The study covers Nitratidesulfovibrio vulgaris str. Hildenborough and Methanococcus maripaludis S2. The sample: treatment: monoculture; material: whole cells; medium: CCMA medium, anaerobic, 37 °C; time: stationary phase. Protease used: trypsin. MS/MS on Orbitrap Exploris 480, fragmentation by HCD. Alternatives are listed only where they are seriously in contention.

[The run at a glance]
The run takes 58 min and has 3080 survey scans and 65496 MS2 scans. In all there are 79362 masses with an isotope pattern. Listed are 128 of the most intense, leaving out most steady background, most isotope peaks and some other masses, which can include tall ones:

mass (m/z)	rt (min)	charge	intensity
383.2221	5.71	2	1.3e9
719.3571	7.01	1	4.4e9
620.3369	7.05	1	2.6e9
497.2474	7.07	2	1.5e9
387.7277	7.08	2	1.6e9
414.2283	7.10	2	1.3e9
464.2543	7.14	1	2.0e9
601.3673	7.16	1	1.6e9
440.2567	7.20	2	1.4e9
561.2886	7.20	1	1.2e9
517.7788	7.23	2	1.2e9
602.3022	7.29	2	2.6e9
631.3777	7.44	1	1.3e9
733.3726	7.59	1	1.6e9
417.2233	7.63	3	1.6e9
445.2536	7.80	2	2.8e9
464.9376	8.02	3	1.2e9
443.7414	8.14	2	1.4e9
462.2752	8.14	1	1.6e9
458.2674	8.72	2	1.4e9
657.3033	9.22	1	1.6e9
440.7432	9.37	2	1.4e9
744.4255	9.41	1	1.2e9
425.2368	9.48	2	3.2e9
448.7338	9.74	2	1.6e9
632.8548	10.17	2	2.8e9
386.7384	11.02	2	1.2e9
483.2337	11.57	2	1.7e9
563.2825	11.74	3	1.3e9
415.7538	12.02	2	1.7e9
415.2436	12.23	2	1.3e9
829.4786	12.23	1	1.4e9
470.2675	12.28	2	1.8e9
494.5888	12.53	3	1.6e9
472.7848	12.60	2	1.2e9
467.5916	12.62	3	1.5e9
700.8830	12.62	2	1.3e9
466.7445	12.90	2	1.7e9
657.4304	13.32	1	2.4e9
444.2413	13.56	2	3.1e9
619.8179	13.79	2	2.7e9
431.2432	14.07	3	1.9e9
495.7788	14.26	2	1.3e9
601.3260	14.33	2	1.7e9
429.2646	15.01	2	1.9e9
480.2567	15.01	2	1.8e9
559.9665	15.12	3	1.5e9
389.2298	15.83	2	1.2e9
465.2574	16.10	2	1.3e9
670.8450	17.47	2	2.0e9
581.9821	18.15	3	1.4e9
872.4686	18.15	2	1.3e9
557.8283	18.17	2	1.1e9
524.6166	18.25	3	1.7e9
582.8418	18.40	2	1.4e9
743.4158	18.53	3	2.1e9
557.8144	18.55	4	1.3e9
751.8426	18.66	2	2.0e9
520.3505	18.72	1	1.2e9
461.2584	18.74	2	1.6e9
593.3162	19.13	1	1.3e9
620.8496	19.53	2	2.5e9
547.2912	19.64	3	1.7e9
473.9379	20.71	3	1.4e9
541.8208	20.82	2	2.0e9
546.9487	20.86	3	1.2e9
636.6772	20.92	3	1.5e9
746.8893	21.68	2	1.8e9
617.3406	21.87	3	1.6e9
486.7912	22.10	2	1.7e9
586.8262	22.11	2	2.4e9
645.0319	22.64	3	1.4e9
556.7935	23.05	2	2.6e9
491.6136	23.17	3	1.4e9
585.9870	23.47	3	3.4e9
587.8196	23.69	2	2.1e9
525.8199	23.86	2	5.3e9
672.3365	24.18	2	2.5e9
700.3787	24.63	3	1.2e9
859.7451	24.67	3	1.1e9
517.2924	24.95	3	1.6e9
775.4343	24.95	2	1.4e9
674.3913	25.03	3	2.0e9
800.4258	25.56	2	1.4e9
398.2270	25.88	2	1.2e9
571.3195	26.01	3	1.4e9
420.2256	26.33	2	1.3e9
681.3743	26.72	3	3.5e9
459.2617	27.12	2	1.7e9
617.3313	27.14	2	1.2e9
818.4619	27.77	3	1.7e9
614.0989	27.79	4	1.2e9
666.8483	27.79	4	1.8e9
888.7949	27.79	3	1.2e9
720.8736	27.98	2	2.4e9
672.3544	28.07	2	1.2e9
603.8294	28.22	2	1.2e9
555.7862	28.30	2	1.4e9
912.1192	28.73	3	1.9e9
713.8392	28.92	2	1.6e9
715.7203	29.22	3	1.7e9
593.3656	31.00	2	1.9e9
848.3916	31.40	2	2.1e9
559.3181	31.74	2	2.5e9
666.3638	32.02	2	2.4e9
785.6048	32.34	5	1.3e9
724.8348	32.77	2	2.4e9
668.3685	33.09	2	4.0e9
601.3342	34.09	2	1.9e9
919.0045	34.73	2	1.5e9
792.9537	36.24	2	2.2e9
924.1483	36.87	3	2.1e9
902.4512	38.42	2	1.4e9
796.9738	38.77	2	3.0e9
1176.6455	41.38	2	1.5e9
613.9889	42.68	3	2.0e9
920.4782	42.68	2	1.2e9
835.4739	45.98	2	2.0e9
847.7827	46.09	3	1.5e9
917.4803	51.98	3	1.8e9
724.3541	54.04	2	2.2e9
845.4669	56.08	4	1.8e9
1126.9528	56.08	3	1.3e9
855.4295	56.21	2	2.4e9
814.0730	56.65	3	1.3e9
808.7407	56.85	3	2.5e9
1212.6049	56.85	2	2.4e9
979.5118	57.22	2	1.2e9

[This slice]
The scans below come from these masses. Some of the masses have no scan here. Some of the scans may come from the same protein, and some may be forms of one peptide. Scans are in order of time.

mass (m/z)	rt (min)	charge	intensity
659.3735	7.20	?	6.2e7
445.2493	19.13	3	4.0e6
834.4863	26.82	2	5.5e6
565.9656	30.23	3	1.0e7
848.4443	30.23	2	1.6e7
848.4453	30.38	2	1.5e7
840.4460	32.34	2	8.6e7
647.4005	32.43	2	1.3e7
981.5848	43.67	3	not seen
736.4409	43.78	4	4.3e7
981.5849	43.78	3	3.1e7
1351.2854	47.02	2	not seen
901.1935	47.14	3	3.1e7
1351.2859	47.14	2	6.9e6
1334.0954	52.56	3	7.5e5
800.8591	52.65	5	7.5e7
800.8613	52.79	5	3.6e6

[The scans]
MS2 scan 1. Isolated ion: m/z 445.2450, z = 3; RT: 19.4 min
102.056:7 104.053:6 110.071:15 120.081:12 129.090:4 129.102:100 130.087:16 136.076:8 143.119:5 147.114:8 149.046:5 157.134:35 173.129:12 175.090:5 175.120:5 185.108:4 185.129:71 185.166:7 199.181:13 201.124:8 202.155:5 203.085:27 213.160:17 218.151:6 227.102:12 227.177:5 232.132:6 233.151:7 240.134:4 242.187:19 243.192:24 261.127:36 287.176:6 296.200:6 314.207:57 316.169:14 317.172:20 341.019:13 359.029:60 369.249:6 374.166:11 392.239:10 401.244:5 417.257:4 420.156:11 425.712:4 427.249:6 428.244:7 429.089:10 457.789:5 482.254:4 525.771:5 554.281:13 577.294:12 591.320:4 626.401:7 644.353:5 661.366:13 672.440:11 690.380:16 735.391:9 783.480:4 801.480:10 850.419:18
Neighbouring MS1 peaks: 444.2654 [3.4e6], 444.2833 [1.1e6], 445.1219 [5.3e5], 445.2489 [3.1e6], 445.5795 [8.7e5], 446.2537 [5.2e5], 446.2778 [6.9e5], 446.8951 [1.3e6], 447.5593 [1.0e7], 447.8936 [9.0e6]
What each peak is:
  147.11 y(1)
  672.44 y(6)
  801.48 y(7)
  401.24 y(7)(2+)
  457.79 y(8)(2+)
  420.16 b(4)
  129.10 y(1)-H2O
  130.09 y(1)-NH3
  242.19 y(2)-H2O
  783.48 y(7)-H2O
  392.24 y(7)-H2O(2+)
  102.06 E immonium
  104.05 M immonium
Possible peptides: {"M[Oxidation]SNAIEGLNKLK": "probable, 90%"}
From: Cell division protein FtsZ (ftsZ, Q6LXB6)

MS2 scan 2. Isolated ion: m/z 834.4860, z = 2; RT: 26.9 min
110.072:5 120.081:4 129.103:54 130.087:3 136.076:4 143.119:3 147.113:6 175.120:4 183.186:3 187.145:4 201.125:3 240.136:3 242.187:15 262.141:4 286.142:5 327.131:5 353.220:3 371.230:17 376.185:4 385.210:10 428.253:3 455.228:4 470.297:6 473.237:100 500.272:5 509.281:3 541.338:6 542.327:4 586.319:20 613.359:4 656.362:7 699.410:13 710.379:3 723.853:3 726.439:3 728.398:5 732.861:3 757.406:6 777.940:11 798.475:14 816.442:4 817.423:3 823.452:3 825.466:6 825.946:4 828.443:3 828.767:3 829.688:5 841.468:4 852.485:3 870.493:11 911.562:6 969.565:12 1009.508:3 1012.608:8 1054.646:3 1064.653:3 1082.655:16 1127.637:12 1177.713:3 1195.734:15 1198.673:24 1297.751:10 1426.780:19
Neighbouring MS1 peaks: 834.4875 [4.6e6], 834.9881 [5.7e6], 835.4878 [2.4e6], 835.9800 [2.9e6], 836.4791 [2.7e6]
What each peak is:
  147.11 y(1)
  262.14 y(2)
  376.19 y(3)
  473.24 y(4)
  586.32 y(5)
  699.41 y(6)
  798.48 y(7)
  911.56 y(8)
  1012.61 y(9)
  1127.64 y(10)
  1198.67 y(11)
  1297.75 y(12)
  1426.78 y(13)
  777.94 y(14)(2+)
  242.19 b(2)
  371.23 b(3)
  470.30 b(4)
  541.34 b(5)
  656.36 b(6)
  757.41 b(7)
  870.49 b(8)
  969.57 b(9)
  1082.66 b(10)
  1195.73 b(11)
  129.10 y(1)-H2O
  130.09 y(1)-NH3
  455.23 y(4)-H2O
  353.22 b(3)-H2O
  852.49 b(8)-H2O
  1064.65 b(10)-H2O
  1177.71 b(11)-H2O
  286.14 int VAD
  327.13 int PND
  428.25 int KEVA
Possible peptides: {"LKEVADTIVIIPNDK": "confident, 99%"}
From: Cell division protein FtsZ (ftsZ, Q6LXB6)

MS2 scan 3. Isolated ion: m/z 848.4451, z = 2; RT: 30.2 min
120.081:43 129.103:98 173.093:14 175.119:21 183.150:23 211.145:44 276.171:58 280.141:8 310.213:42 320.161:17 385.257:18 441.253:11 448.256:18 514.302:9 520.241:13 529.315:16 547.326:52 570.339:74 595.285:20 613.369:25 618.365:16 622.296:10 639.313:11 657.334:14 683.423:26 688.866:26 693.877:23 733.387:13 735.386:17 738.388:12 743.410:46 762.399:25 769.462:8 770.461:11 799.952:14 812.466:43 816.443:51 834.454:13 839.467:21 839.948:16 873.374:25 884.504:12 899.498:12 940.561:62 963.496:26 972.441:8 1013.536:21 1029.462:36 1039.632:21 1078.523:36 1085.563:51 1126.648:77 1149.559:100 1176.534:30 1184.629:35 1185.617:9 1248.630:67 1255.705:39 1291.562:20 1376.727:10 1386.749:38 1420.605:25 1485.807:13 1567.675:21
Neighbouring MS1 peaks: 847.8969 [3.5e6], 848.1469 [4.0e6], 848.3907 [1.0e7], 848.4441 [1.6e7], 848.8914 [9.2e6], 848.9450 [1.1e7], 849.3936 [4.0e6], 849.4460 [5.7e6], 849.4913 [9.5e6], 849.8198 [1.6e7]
What each peak is:
  175.12 y(1)
  622.30 y(5)
  735.39 y(6)
  834.45 y(7)
  963.50 y(8)
  1078.52 y(9)
  1149.56 y(10)
  1248.63 y(11)
  1376.73 y(12)
  688.87 y(12)(2+)
  762.40 y(13)(2+)
  173.09 b(2)
  320.16 b(3)
  448.26 b(4)
  547.33 b(5)
  618.37 b(6)
  733.39 b(7)
  816.44 y(7)-H2O
  899.50 y(8)-CH4SO
  1085.56 y(10)-CH4SO
  1184.63 y(11)-CH4SO
  529.32 b(5)-H2O
  120.08 F immonium
Possible peptides: {"TAFKVADEVLM[Oxidation]NSVR": "confident, 99%"}
From: Cell division protein FtsZ (ftsZ, Q6LXB6)
Probably co-isolated: KFEDFGVYDSFGER, 2+, precursor 848.39. Ions: b(2) 276.17, b(4) 520.24, y(5) 595.29, y(7) 873.37, y(8) 972.44, y(9) 1029.46, y(10) 1176.53, y(11) 1291.56, y(12) 1420.61, y(13) 1567.68

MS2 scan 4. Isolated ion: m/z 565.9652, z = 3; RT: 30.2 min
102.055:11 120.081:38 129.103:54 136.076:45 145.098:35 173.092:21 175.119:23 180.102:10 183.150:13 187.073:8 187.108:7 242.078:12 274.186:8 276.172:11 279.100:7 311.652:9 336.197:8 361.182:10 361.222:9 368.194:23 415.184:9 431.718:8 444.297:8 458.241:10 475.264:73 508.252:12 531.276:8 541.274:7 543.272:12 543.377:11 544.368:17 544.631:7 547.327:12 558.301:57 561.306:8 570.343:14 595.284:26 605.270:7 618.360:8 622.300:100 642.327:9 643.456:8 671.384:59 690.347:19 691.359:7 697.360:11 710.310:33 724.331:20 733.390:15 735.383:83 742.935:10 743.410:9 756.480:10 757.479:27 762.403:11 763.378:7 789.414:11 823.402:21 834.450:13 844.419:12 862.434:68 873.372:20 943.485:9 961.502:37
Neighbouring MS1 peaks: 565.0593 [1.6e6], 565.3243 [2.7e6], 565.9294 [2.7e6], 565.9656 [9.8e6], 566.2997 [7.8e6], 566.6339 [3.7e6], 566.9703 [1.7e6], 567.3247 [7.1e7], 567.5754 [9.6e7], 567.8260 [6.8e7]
The same neutral mass as scan 3, at another charge and at about the same time. The peaks in common include scan 3's b(5), b(6), b(7), y(1), y(5), y(6), y(7) and y(13)(2+).
What each peak is:
  175.12 y(1)
  274.19 y(2)
  361.22 y(3)
  475.26 y(4)
  622.30 y(5)
  311.65 y(5)(2+)
  735.38 y(6)
  368.19 y(6)(2+)
  834.45 y(7)
  762.40 y(13)(2+)
  173.09 b(2)
  547.33 b(5)
  618.36 b(6)
  733.39 b(7)
  862.43 b(8)
  431.72 b(8)(2+)
  961.50 b(9)
  458.24 y(4)-NH3
  558.30 y(5)-CH4SO
  605.27 y(5)-NH3
  671.38 y(6)-CH4SO
  336.20 y(6)-CH4SO(2+)
  789.41 y(14)-NH3(2+)
  844.42 b(8)-H2O
  943.49 b(9)-H2O
  145.10 a(2)
  544.63 prec-CH4SO(3+)
  187.07 int AD
  187.11 int SV
  276.17 int FK
  415.18 int VADE
  102.06 E immonium
  120.08 F immonium
Possible peptides: {"TAFKVADEVLM[Oxidation]NSVR": "confident, 99%"}
From: Cell division protein FtsZ (ftsZ, Q6LXB6)

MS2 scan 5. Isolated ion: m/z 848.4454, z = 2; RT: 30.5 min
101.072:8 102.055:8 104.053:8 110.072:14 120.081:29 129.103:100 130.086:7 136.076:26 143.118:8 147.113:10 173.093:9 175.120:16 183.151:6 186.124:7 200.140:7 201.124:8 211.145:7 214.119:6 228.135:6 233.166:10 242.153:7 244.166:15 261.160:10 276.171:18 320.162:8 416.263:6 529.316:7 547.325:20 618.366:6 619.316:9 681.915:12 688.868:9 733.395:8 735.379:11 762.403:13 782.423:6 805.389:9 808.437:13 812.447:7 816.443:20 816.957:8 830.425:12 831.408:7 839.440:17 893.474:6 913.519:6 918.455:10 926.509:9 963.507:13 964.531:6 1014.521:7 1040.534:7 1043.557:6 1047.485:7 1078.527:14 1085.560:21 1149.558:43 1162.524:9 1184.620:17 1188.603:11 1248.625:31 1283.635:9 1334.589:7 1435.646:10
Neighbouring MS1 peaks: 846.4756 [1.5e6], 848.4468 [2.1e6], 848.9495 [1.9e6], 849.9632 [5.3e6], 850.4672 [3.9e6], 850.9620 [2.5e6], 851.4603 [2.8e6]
The same precursor as scan 3 and at about the same time. Recurring here: scan 3's y(1), y(6), y(8), y(9), y(10), y(11), y(12)(2+) and y(13)(2+).
What each peak is:
  175.12 y(1)
  735.38 y(6)
  963.51 y(8)
  1078.53 y(9)
  1149.56 y(10)
  1248.63 y(11)
  688.87 y(12)(2+)
  762.40 y(13)(2+)
  173.09 b(2)
  320.16 b(3)
  547.33 b(5)
  618.37 b(6)
  733.40 b(7)
  816.44 y(7)-H2O
  1014.52 y(9)-CH4SO
  1085.56 y(10)-CH4SO
  529.32 b(5)-H2O
  839.44 prec-H2O(2+)
  102.06 E immonium
  104.05 M immonium
  120.08 F immonium
Possible peptides: {"TAFKVADEVLM[Oxidation]NSVR": "confident, 99%"}
From: Cell division protein FtsZ (ftsZ, Q6LXB6)

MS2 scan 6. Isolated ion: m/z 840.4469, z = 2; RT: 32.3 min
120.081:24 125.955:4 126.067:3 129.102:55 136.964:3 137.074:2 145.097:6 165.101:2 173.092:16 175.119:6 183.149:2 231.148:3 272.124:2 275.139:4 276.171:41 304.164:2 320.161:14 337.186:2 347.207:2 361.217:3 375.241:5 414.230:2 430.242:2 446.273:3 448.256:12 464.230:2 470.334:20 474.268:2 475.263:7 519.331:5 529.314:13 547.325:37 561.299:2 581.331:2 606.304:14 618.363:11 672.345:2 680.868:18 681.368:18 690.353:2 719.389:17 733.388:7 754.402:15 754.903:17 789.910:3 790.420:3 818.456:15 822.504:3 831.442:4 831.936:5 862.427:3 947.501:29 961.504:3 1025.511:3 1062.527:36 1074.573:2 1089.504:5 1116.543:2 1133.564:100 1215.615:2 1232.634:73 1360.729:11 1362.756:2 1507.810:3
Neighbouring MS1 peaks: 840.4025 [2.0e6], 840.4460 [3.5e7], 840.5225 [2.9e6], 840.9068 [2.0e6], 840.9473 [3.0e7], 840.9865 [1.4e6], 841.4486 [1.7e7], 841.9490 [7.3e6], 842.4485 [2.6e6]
Relative to scan 4, this peptide measures about 15.99 Da lighter. Shared peaks include that scan's b(5), b(6), b(7), b(8), b(9), y(1), y(3) and y(4). Moved by the same mass, divided by the ion's charge: scan 4's y(5) to 606.30, y(6) to 719.39, y(7) to 818.46, y(13)(2+) to 754.40.
What each peak is:
  175.12 y(1)
  361.22 y(3)
  475.26 y(4)
  606.30 y(5)
  719.39 y(6)
  818.46 y(7)
  947.50 y(8)
  1062.53 y(9)
  1133.56 y(10)
  1232.63 y(11)
  1360.73 y(12)
  680.87 y(12)(2+)
  1507.81 y(13)
  754.40 y(13)(2+)
  173.09 b(2)
  320.16 b(3)
  448.26 b(4)
  547.33 b(5)
  618.36 b(6)
  733.39 b(7)
  862.43 b(8)
  961.50 b(9)
  1116.54 y(10)-NH3
  1215.62 y(11)-NH3
  430.24 b(4)-H2O
  529.31 b(5)-H2O
  145.10 a(2)
  519.33 a(5)
  831.44 prec-H2O(2+)
  831.94 prec-NH3(2+)
  276.17 int FK
  347.21 int AFK
  375.24 int FKV
  120.08 F immonium
  681.37 y(12)(2+) 13C
  754.90 y(13)(2+) 13C
Possible peptides: {"TAFKVADEVLMNSVR": "confident, 99%"}
From: Cell division protein FtsZ (ftsZ, Q6LXB6)

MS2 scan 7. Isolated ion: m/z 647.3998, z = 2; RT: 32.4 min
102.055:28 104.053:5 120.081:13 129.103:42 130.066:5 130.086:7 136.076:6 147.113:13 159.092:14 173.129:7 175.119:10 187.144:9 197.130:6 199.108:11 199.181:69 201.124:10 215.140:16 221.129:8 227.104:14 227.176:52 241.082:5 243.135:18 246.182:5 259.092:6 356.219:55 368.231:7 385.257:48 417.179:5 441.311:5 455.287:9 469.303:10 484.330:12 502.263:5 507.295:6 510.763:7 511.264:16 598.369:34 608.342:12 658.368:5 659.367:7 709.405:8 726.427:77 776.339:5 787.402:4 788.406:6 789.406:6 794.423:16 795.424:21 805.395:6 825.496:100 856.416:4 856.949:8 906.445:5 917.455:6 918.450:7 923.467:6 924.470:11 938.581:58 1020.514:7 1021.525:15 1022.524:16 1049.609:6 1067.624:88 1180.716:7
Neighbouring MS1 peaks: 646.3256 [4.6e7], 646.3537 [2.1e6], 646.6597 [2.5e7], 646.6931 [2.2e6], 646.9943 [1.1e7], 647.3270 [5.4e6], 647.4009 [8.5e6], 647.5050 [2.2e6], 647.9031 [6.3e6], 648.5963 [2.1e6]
What each peak is:
  175.12 y(1)
  385.26 y(3)
  484.33 y(4)
  598.37 y(5)
  726.43 y(6)
  825.50 y(7)
  938.58 y(8)
  1067.62 y(9)
  1180.72 y(10)
  227.18 b(2)
  356.22 b(3)
  469.30 b(4)
  368.23 y(3)-NH3
  709.41 y(6)-NH3
  1049.61 y(9)-H2O
  199.18 a(2)
  441.31 a(4)
  197.13 int VP
  215.14 int LE-CO
  243.14 int LE
  455.29 int LEIV
  102.06 E immonium
Possible peptides: {"LLEIVQNVPLR": "confident, 99%"}
From: Cell division protein FtsZ (ftsZ, Q6LXB6)
Probably co-isolated: LKEMGVEEPEWTNFVK, 3+, precursor 645.99. Ions: y(1) 147.11, y(2) 246.18, y(4) 507.30, y(5) 608.34, b(7) 787.40, y(6) 794.42, y(7) 923.47, y(8) 1020.51

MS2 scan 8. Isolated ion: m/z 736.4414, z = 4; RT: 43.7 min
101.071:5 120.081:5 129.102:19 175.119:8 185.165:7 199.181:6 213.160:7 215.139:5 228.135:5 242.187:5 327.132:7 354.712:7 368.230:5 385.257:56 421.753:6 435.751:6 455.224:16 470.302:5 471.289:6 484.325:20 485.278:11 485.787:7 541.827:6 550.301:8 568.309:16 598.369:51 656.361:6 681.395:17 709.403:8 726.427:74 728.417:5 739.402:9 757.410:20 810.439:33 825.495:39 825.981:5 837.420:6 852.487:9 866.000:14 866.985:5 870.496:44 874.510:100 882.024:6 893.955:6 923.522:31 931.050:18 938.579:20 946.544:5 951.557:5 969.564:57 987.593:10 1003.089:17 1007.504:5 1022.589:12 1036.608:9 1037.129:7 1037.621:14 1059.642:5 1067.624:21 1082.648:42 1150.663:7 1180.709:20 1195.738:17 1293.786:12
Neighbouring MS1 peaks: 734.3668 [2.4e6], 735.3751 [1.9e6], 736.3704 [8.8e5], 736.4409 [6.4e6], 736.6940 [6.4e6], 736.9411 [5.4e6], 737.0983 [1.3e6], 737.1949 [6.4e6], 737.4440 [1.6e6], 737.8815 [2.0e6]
Relative to scan 2, the neutral mass is about 1274.78 Da heavier. Recurring here: that scan's b(2), b(4), b(6), b(7), b(8), b(9), b(10) and b(11).
What each peak is:
  175.12 y(1)
  385.26 y(3)
  484.33 y(4)
  598.37 y(5)
  726.43 y(6)
  825.50 y(7)
  938.58 y(8)
  1067.62 y(9)
  1180.71 y(10)
  1293.79 y(11)
  825.98 y(14)(2+)
  874.51 y(15)(2+)
  931.05 y(16)(2+)
  987.59 y(17)(2+)
  1037.13 y(18)(2+)
  242.19 b(2)
  470.30 b(4)
  656.36 b(6)
  757.41 b(7)
  870.50 b(8)
  435.75 b(8)(2+)
  969.56 b(9)
  1082.65 b(10)
  541.83 b(10)(2+)
  1195.74 b(11)
  882.02 b(16)(2+)
  1003.09 b(18)(2+)
  368.23 y(3)-NH3
  709.40 y(6)-NH3
  866.00 y(15)-NH3(2+)
  739.40 b(7)-H2O
  852.49 b(8)-H2O
  951.56 b(9)-H2O
  185.17 int IV-CO
  213.16 int IV
  215.14 int TI
  228.14 int VQ
  327.13 int PND
  455.22 int PNDK
  568.31 int PNDKL
  681.40 int PNDKLL
  101.07 Q immonium
  1037.62 y(18)(2+) 13C
Possible peptides: {"LKEVADTIVIIPNDKLLEIVQNVPLR": "confident, 99%"}
From: Cell division protein FtsZ (ftsZ, Q6LXB6)

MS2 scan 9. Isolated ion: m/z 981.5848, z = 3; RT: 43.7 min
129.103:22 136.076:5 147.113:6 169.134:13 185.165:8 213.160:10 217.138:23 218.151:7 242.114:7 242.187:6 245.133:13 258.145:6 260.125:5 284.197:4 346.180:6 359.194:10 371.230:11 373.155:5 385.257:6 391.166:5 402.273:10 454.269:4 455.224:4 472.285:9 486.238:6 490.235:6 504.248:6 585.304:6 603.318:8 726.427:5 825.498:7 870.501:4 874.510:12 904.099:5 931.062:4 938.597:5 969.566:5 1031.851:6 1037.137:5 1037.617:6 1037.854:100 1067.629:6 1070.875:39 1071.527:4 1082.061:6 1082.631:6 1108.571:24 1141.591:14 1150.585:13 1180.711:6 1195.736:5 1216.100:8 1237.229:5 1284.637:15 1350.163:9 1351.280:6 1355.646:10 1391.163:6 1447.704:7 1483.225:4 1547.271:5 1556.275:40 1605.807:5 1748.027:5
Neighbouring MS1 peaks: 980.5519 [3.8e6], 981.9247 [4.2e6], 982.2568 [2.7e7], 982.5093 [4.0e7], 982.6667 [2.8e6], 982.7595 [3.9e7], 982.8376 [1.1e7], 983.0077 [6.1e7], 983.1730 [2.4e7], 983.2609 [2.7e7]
Same neutral mass as scan 8, at another charge and at about the same time. The peaks in common include scan 8's y(3), y(6), y(7), y(9), y(10), y(15)(2+), y(16)(2+) and y(18)(2+).
What each peak is:
  385.26 y(3)
  726.43 y(6)
  825.50 y(7)
  1067.63 y(9)
  1180.71 y(10)
  1748.03 y(15)
  874.51 y(15)(2+)
  931.06 y(16)(2+)
  1037.14 y(18)(2+)
  1237.23 y(22)(2+)
  1351.28 y(24)(2+)
  242.19 b(2)
  371.23 b(3)
  870.50 b(8)
  969.57 b(9)
  1082.63 b(10)
  1195.74 b(11)
Possible peptides: {"LKEVADTIVIIPNDKLLEIVQNVPLR": "probable, 90%"}
From: Cell division protein FtsZ (ftsZ, Q6LXB6)

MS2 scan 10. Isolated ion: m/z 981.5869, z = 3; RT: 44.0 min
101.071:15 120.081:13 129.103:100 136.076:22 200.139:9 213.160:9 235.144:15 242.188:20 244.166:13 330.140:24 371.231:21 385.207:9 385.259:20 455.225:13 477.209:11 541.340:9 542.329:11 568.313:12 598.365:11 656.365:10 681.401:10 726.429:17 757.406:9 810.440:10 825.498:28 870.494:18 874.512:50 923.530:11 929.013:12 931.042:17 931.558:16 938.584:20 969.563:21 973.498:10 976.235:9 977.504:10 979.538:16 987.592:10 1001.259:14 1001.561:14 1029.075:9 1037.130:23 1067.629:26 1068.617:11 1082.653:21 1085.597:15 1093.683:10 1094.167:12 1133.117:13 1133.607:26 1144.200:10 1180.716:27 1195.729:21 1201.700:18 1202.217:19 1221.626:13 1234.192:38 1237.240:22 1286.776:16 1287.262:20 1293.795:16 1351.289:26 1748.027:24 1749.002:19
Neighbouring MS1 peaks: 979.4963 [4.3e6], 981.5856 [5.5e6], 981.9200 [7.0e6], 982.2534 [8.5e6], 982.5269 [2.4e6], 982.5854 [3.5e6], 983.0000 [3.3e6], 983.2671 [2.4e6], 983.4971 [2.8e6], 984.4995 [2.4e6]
The same neutral mass as scan 8, in a different charge state and at about the same time. Recurring here: that scan's y(8), y(9), y(10), y(11), y(15)(2+), y(16)(2+), y(17)(2+) and y(18)(2+).
What each peak is:
  385.26 y(3)
  598.37 y(5)
  726.43 y(6)
  825.50 y(7)
  938.58 y(8)
  1067.63 y(9)
  1180.72 y(10)
  1293.80 y(11)
  1748.03 y(15)
  874.51 y(15)(2+)
  931.04 y(16)(2+)
  987.59 y(17)(2+)
  1037.13 y(18)(2+)
  1093.68 y(19)(2+)
  1144.20 y(20)(2+)
  1201.70 y(21)(2+)
  1237.24 y(22)(2+)
  1286.78 y(23)(2+)
  1351.29 y(24)(2+)
  242.19 b(2)
  371.23 b(3)
  541.34 b(5)
  656.37 b(6)
  757.41 b(7)
  870.49 b(8)
  969.56 b(9)
  1082.65 b(10)
  1195.73 b(11)
  213.16 int IV
  455.23 int PNDK
  568.31 int PNDKL
  681.40 int PNDKLL
  101.07 Q immonium
Possible peptides: {"LKEVADTIVIIPNDKLLEIVQNVPLR": "confident, 99%"}
From: Cell division protein FtsZ (ftsZ, Q6LXB6)

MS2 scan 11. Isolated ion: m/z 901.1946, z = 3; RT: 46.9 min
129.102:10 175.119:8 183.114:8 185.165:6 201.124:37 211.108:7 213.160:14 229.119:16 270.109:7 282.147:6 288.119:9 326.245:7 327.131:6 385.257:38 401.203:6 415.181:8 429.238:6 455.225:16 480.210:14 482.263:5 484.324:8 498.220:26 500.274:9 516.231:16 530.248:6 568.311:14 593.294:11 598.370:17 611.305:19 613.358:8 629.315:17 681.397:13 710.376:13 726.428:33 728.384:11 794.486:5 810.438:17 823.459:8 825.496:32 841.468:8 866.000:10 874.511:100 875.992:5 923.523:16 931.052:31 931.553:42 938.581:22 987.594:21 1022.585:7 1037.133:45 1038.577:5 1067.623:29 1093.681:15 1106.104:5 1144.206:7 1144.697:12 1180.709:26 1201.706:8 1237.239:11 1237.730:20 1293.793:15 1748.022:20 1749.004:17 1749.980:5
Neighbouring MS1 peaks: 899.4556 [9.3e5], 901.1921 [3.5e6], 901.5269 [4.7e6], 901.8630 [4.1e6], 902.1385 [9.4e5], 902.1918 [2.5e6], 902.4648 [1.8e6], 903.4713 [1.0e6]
Compared with scan 9, this peptide measures about 241.17 Da lighter. Recurring here: that scan's y(6), y(7), y(9), y(10), y(15), y(15)(2+), y(16)(2+) and y(18)(2+). Moved by the same mass: scan 9's b(8) to 629.32 (b(6) here), b(9) to 728.38 (b(7) here), b(10) to 841.47 (b(8) here).
What each peak is:
  175.12 y(1)
  385.26 y(3)
  484.32 y(4)
  598.37 y(5)
  726.43 y(6)
  825.50 y(7)
  938.58 y(8)
  1067.62 y(9)
  1180.71 y(10)
  1293.79 y(11)
  1748.02 y(15)
  874.51 y(15)(2+)
  931.05 y(16)(2+)
  987.59 y(17)(2+)
  1037.13 y(18)(2+)
  1201.71 y(21)(2+)
  229.12 b(2)
  415.18 b(4)
  516.23 b(5)
  629.32 b(6)
  728.38 b(7)
  841.47 b(8)
  866.00 y(15)-NH3(2+)
  211.11 b(2)-H2O
  282.15 b(3)-H2O
  498.22 b(5)-H2O
  611.31 b(6)-H2O
  710.38 b(7)-H2O
  823.46 b(8)-H2O
  201.12 a(2)
  185.17 int IV-CO
  213.16 int IV
  270.11 int ADT-H2O
  288.12 int ADT
  326.25 int IVI
  327.13 int PND
  401.20 int ADTI
  429.24 int DTIV
  455.23 int PNDK
  568.31 int PNDKL
  681.40 int PNDKLL
  931.55 y(16)(2+) 13C
Possible peptides: {"EVADTIVIIPNDKLLEIVQNVPLR": "confident, 99%"}
From: Cell division protein FtsZ (ftsZ, Q6LXB6)

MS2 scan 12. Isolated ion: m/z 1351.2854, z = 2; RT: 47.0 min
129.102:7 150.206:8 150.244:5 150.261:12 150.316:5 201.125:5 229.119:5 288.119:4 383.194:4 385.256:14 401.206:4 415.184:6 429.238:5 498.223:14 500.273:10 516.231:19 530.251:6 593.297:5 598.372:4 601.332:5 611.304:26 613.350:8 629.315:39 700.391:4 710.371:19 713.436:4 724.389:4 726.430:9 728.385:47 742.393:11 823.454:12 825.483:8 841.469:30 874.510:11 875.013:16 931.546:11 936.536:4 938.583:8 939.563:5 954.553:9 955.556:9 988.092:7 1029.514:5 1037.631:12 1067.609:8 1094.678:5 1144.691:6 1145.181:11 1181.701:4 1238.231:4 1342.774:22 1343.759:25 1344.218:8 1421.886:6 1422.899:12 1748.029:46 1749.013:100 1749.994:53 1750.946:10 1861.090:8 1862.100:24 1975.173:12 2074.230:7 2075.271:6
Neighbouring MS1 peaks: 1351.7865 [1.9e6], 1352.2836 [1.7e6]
The same neutral mass as scan 11, at another charge and at about the same time. Recurring here: that scan's b(8), y(3), y(5), y(6), y(8), y(9), y(15) and y(15)(2+).
What each peak is:
  385.26 y(3)
  598.37 y(5)
  726.43 y(6)
  938.58 y(8)
  1067.61 y(9)
  1421.89 y(12)
  1748.03 y(15)
  874.51 y(15)(2+)
  1861.09 y(16)
  229.12 b(2)
  415.18 b(4)
  516.23 b(5)
  629.32 b(6)
  728.39 b(7)
  841.47 b(8)
  954.55 b(9)
  498.22 b(5)-H2O
  611.30 b(6)-H2O
  710.37 b(7)-H2O
  823.45 b(8)-H2O
  936.54 b(9)-H2O
  201.13 a(2)
  700.39 a(7)
  1342.77 prec-NH3(2+)
  288.12 int ADT
  401.21 int ADTI
  429.24 int DTIV
  875.01 y(15)(2+) 13C
  955.56 b(9) 13C
Possible peptides: {"EVADTIVIIPNDKLLEIVQNVPLR": "confident, 99%"}
From: Cell division protein FtsZ (ftsZ, Q6LXB6)

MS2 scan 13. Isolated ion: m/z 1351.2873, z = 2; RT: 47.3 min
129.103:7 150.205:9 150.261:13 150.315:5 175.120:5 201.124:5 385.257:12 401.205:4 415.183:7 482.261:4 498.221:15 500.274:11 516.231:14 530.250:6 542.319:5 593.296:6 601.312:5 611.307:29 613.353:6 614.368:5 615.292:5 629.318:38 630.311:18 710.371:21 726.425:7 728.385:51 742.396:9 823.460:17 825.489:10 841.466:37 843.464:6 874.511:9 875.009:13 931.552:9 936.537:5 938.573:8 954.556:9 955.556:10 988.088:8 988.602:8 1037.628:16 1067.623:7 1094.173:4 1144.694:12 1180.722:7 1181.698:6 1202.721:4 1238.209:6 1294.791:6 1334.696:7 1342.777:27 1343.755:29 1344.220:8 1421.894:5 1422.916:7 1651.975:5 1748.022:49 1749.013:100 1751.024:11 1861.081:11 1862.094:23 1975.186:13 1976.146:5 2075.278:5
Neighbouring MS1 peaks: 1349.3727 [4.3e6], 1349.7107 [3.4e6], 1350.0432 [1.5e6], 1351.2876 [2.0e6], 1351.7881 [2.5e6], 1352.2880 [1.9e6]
The same neutral mass as scan 11, in a different charge state and at about the same time. Recurring here: that scan's y(3), y(6), y(7), y(8), y(9), y(10), y(15) and y(15)(2+).
What each peak is:
  175.12 y(1)
  385.26 y(3)
  726.43 y(6)
  825.49 y(7)
  938.57 y(8)
  1067.62 y(9)
  1180.72 y(10)
  1421.89 y(12)
  1748.02 y(15)
  874.51 y(15)(2+)
  1861.08 y(16)
  415.18 b(4)
  516.23 b(5)
  629.32 b(6)
  728.39 b(7)
  841.47 b(8)
  954.56 b(9)
  1976.15 b(18)
  498.22 b(5)-H2O
  611.31 b(6)-H2O
  710.37 b(7)-H2O
  823.46 b(8)-H2O
  936.54 b(9)-H2O
  201.12 a(2)
  1342.78 prec-NH3(2+)
  401.21 int ADTI
  875.01 y(15)(2+) 13C
  955.56 b(9) 13C
  1749.01 y(15) 13C
  1862.09 y(16) 13C
Possible peptides: {"EVADTIVIIPNDKLLEIVQNVPLR": "confident, 99%"}
From: Cell division protein FtsZ (ftsZ, Q6LXB6)

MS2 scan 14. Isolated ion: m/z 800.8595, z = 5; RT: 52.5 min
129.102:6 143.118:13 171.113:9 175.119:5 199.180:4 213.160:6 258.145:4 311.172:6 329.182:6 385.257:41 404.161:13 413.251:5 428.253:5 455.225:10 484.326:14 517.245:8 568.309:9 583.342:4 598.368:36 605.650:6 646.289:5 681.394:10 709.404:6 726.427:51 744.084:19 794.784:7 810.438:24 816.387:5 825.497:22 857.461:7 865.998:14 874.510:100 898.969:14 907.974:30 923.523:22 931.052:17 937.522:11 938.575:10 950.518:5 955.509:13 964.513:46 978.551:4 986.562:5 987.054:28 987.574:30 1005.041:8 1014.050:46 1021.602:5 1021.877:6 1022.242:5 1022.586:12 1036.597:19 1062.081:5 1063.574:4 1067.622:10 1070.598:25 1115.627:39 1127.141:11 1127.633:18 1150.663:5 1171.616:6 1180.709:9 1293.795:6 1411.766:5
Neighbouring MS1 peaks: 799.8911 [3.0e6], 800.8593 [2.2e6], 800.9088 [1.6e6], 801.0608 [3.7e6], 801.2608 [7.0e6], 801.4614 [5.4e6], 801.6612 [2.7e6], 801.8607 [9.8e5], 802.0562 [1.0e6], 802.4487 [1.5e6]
Relative to scan 10, this peptide measures about 1057.52 Da heavier. The peaks in common include scan 10's y(6), y(7), y(8), y(9), y(10), y(11), y(15)(2+) and y(16)(2+).
What each peak is:
  175.12 y(1)
  385.26 y(3)
  484.33 y(4)
  598.37 y(5)
  726.43 y(6)
  825.50 y(7)
  413.25 y(7)(2+)
  938.58 y(8)
  1067.62 y(9)
  1180.71 y(10)
  1293.80 y(11)
  874.51 y(15)(2+)
  583.34 y(15)(3+)
  931.05 y(16)(2+)
  404.16 b(4)
  517.25 b(5)
  646.29 b(6)
  816.39 b(8)
  1171.62 b(11)
  907.97 b(17)(2+)
  605.65 b(17)(3+)
  964.51 b(18)(2+)
  1014.05 b(19)(2+)
  1070.60 b(20)(2+)
  1127.14 b(21)(2+)
  978.55 b(27)(3+)
  709.40 y(6)-NH3
  866.00 y(15)-NH3(2+)
  898.97 b(17)-H2O(2+)
  955.51 b(18)-H2O(2+)
  1005.04 b(19)-H2O(2+)
  1062.08 b(20)-NH3(2+)
  143.12 int GL-CO
  171.11 int GL
  213.16 int IV
  258.15 int KE
  311.17 int NVP
  428.25 int KEVA
  455.23 int PNDK
  568.31 int PNDKL
  681.39 int PNDKLL
  1127.63 b(21)(2+) 13C
Possible peptides: {"MSNAIEGLNKLKEVADTIVIIPNDKLLEIVQNVPLR": "confident, 99%"}
From: Cell division protein FtsZ (ftsZ, Q6LXB6)

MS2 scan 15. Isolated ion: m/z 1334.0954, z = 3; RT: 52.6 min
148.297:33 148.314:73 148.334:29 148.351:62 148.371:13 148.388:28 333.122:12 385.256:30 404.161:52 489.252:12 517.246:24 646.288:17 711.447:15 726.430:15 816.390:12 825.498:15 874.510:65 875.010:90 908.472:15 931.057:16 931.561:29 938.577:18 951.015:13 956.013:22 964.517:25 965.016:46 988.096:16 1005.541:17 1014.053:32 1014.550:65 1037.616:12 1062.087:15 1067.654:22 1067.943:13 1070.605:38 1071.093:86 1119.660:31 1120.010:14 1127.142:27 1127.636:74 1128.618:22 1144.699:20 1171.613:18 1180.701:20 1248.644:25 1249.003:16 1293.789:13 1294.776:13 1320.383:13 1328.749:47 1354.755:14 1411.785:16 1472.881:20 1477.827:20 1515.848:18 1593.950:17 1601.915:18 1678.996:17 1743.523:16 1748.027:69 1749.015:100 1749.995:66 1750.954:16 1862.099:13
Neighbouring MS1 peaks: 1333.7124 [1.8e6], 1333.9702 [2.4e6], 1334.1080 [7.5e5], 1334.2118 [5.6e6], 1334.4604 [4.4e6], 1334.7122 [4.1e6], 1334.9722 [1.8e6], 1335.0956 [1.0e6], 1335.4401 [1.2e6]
Same neutral mass as scan 14, at another charge and at about the same time. Recurring here: that scan's y(3), y(6), y(7), y(8), y(10), y(11), y(15)(2+) and y(16)(2+).
What each peak is:
  385.26 y(3)
  726.43 y(6)
  825.50 y(7)
  938.58 y(8)
  1180.70 y(10)
  1293.79 y(11)
  711.45 y(12)(2+)
  1748.03 y(15)
  874.51 y(15)(2+)
  931.06 y(16)(2+)
  333.12 b(3)
  404.16 b(4)
  517.25 b(5)
  646.29 b(6)
  816.39 b(8)
  1171.61 b(11)
  964.52 b(18)(2+)
  1014.05 b(19)(2+)
  1070.61 b(20)(2+)
  1127.14 b(21)(2+)
  956.01 b(18)-NH3(2+)
  1005.54 b(19)-NH3(2+)
  1062.09 b(20)-NH3(2+)
  1750.00 b(32)-H2O(2+)
  489.25 a(5)
  875.01 y(15)(2+) 13C
  931.56 y(16)(2+) 13C
  965.02 b(18)(2+) 13C
  1014.55 b(19)(2+) 13C
Possible peptides: {"MSNAIEGLNKLKEVADTIVIIPNDKLLEIVQNVPLR": "probable, 90%"}
From: Cell division protein FtsZ (ftsZ, Q6LXB6)

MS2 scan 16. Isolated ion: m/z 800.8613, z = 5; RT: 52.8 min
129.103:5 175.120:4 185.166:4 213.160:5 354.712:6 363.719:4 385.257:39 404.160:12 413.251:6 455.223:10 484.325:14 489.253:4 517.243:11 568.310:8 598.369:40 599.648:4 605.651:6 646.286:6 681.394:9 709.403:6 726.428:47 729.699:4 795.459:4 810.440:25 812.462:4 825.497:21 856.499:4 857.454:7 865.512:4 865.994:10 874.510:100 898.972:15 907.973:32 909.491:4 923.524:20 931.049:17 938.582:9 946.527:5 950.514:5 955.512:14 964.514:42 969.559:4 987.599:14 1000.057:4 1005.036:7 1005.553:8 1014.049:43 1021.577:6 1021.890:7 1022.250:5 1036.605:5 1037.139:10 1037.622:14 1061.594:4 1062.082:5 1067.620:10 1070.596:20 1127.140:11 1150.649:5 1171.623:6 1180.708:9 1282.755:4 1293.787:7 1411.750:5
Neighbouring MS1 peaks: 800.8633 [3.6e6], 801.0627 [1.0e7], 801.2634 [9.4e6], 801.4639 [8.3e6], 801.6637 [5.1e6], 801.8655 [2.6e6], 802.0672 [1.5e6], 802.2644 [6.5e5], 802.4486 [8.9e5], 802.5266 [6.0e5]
Same neutral mass as scan 15, at another charge and at about the same time. Recurring here: that scan's y(3), y(6), y(7), y(8), y(10), y(11), y(15)(2+) and y(16)(2+).
What each peak is:
  175.12 y(1)
  385.26 y(3)
  484.33 y(4)
  598.37 y(5)
  726.43 y(6)
  363.72 y(6)(2+)
  825.50 y(7)
  413.25 y(7)(2+)
  938.58 y(8)
  1067.62 y(9)
  1180.71 y(10)
  1293.79 y(11)
  874.51 y(15)(2+)
  931.05 y(16)(2+)
  987.60 y(17)(2+)
  1037.14 y(18)(2+)
  404.16 b(4)
  517.24 b(5)
  646.29 b(6)
  1171.62 b(11)
  857.45 b(16)(2+)
  907.97 b(17)(2+)
  605.65 b(17)(3+)
  964.51 b(18)(2+)
  1014.05 b(19)(2+)
  1070.60 b(20)(2+)
  1127.14 b(21)(2+)
  1021.58 b(28)(3+)
  709.40 y(6)-NH3
  865.51 y(15)-H2O(2+)
  865.99 y(15)-NH3(2+)
  1411.75 b(13)-NH3
  898.97 b(17)-H2O(2+)
  955.51 b(18)-H2O(2+)
  1005.04 b(19)-H2O(2+)
  1061.59 b(20)-H2O(2+)
  1062.08 b(20)-NH3(2+)
  489.25 a(5)
  185.17 int IV-CO
  213.16 int IV
  455.22 int PNDK
  568.31 int PNDKL
  681.39 int PNDKLL
Possible peptides: {"MSNAIEGLNKLKEVADTIVIIPNDKLLEIVQNVPLR": "confident, 99%"}
From: Cell division protein FtsZ (ftsZ, Q6LXB6)

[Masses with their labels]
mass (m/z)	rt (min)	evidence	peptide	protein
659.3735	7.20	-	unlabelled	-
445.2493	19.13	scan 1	M[Oxidation]SNAIEGLNKLK	ftsZ
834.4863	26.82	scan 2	LKEVADTIVIIPNDK	ftsZ
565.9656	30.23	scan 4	TAFKVADEVLM[Oxidation]NSVR	ftsZ
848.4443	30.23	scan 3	TAFKVADEVLM[Oxidation]NSVR	ftsZ
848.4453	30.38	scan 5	TAFKVADEVLM[Oxidation]NSVR	ftsZ
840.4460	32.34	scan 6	TAFKVADEVLMNSVR	ftsZ
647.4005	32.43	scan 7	LLEIVQNVPLR	ftsZ
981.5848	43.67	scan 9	LKEVADTIVIIPNDKLLEIVQNVPLR	ftsZ
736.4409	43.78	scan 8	LKEVADTIVIIPNDKLLEIVQNVPLR	ftsZ
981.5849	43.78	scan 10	LKEVADTIVIIPNDKLLEIVQNVPLR	ftsZ
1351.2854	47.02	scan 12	EVADTIVIIPNDKLLEIVQNVPLR	ftsZ
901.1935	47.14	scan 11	EVADTIVIIPNDKLLEIVQNVPLR	ftsZ
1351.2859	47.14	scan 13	EVADTIVIIPNDKLLEIVQNVPLR	ftsZ
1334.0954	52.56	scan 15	MSNAIEGLNKLKEVADTIVIIPNDKLLEIVQNVPLR	ftsZ
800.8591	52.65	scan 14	MSNAIEGLNKLKEVADTIVIIPNDKLLEIVQNVPLR	ftsZ
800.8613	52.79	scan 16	MSNAIEGLNKLKEVADTIVIIPNDKLLEIVQNVPLR	ftsZ

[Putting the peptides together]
- Scans 1, 2, 3, 4, 5, 6, 7, 8, 9, 10, 11, 12, 13, 14, 15 and 16: 7 peptides of Cell division protein FtsZ (ftsZ, Q6LXB6). These scans cover residues 168-218 of its 360 residues.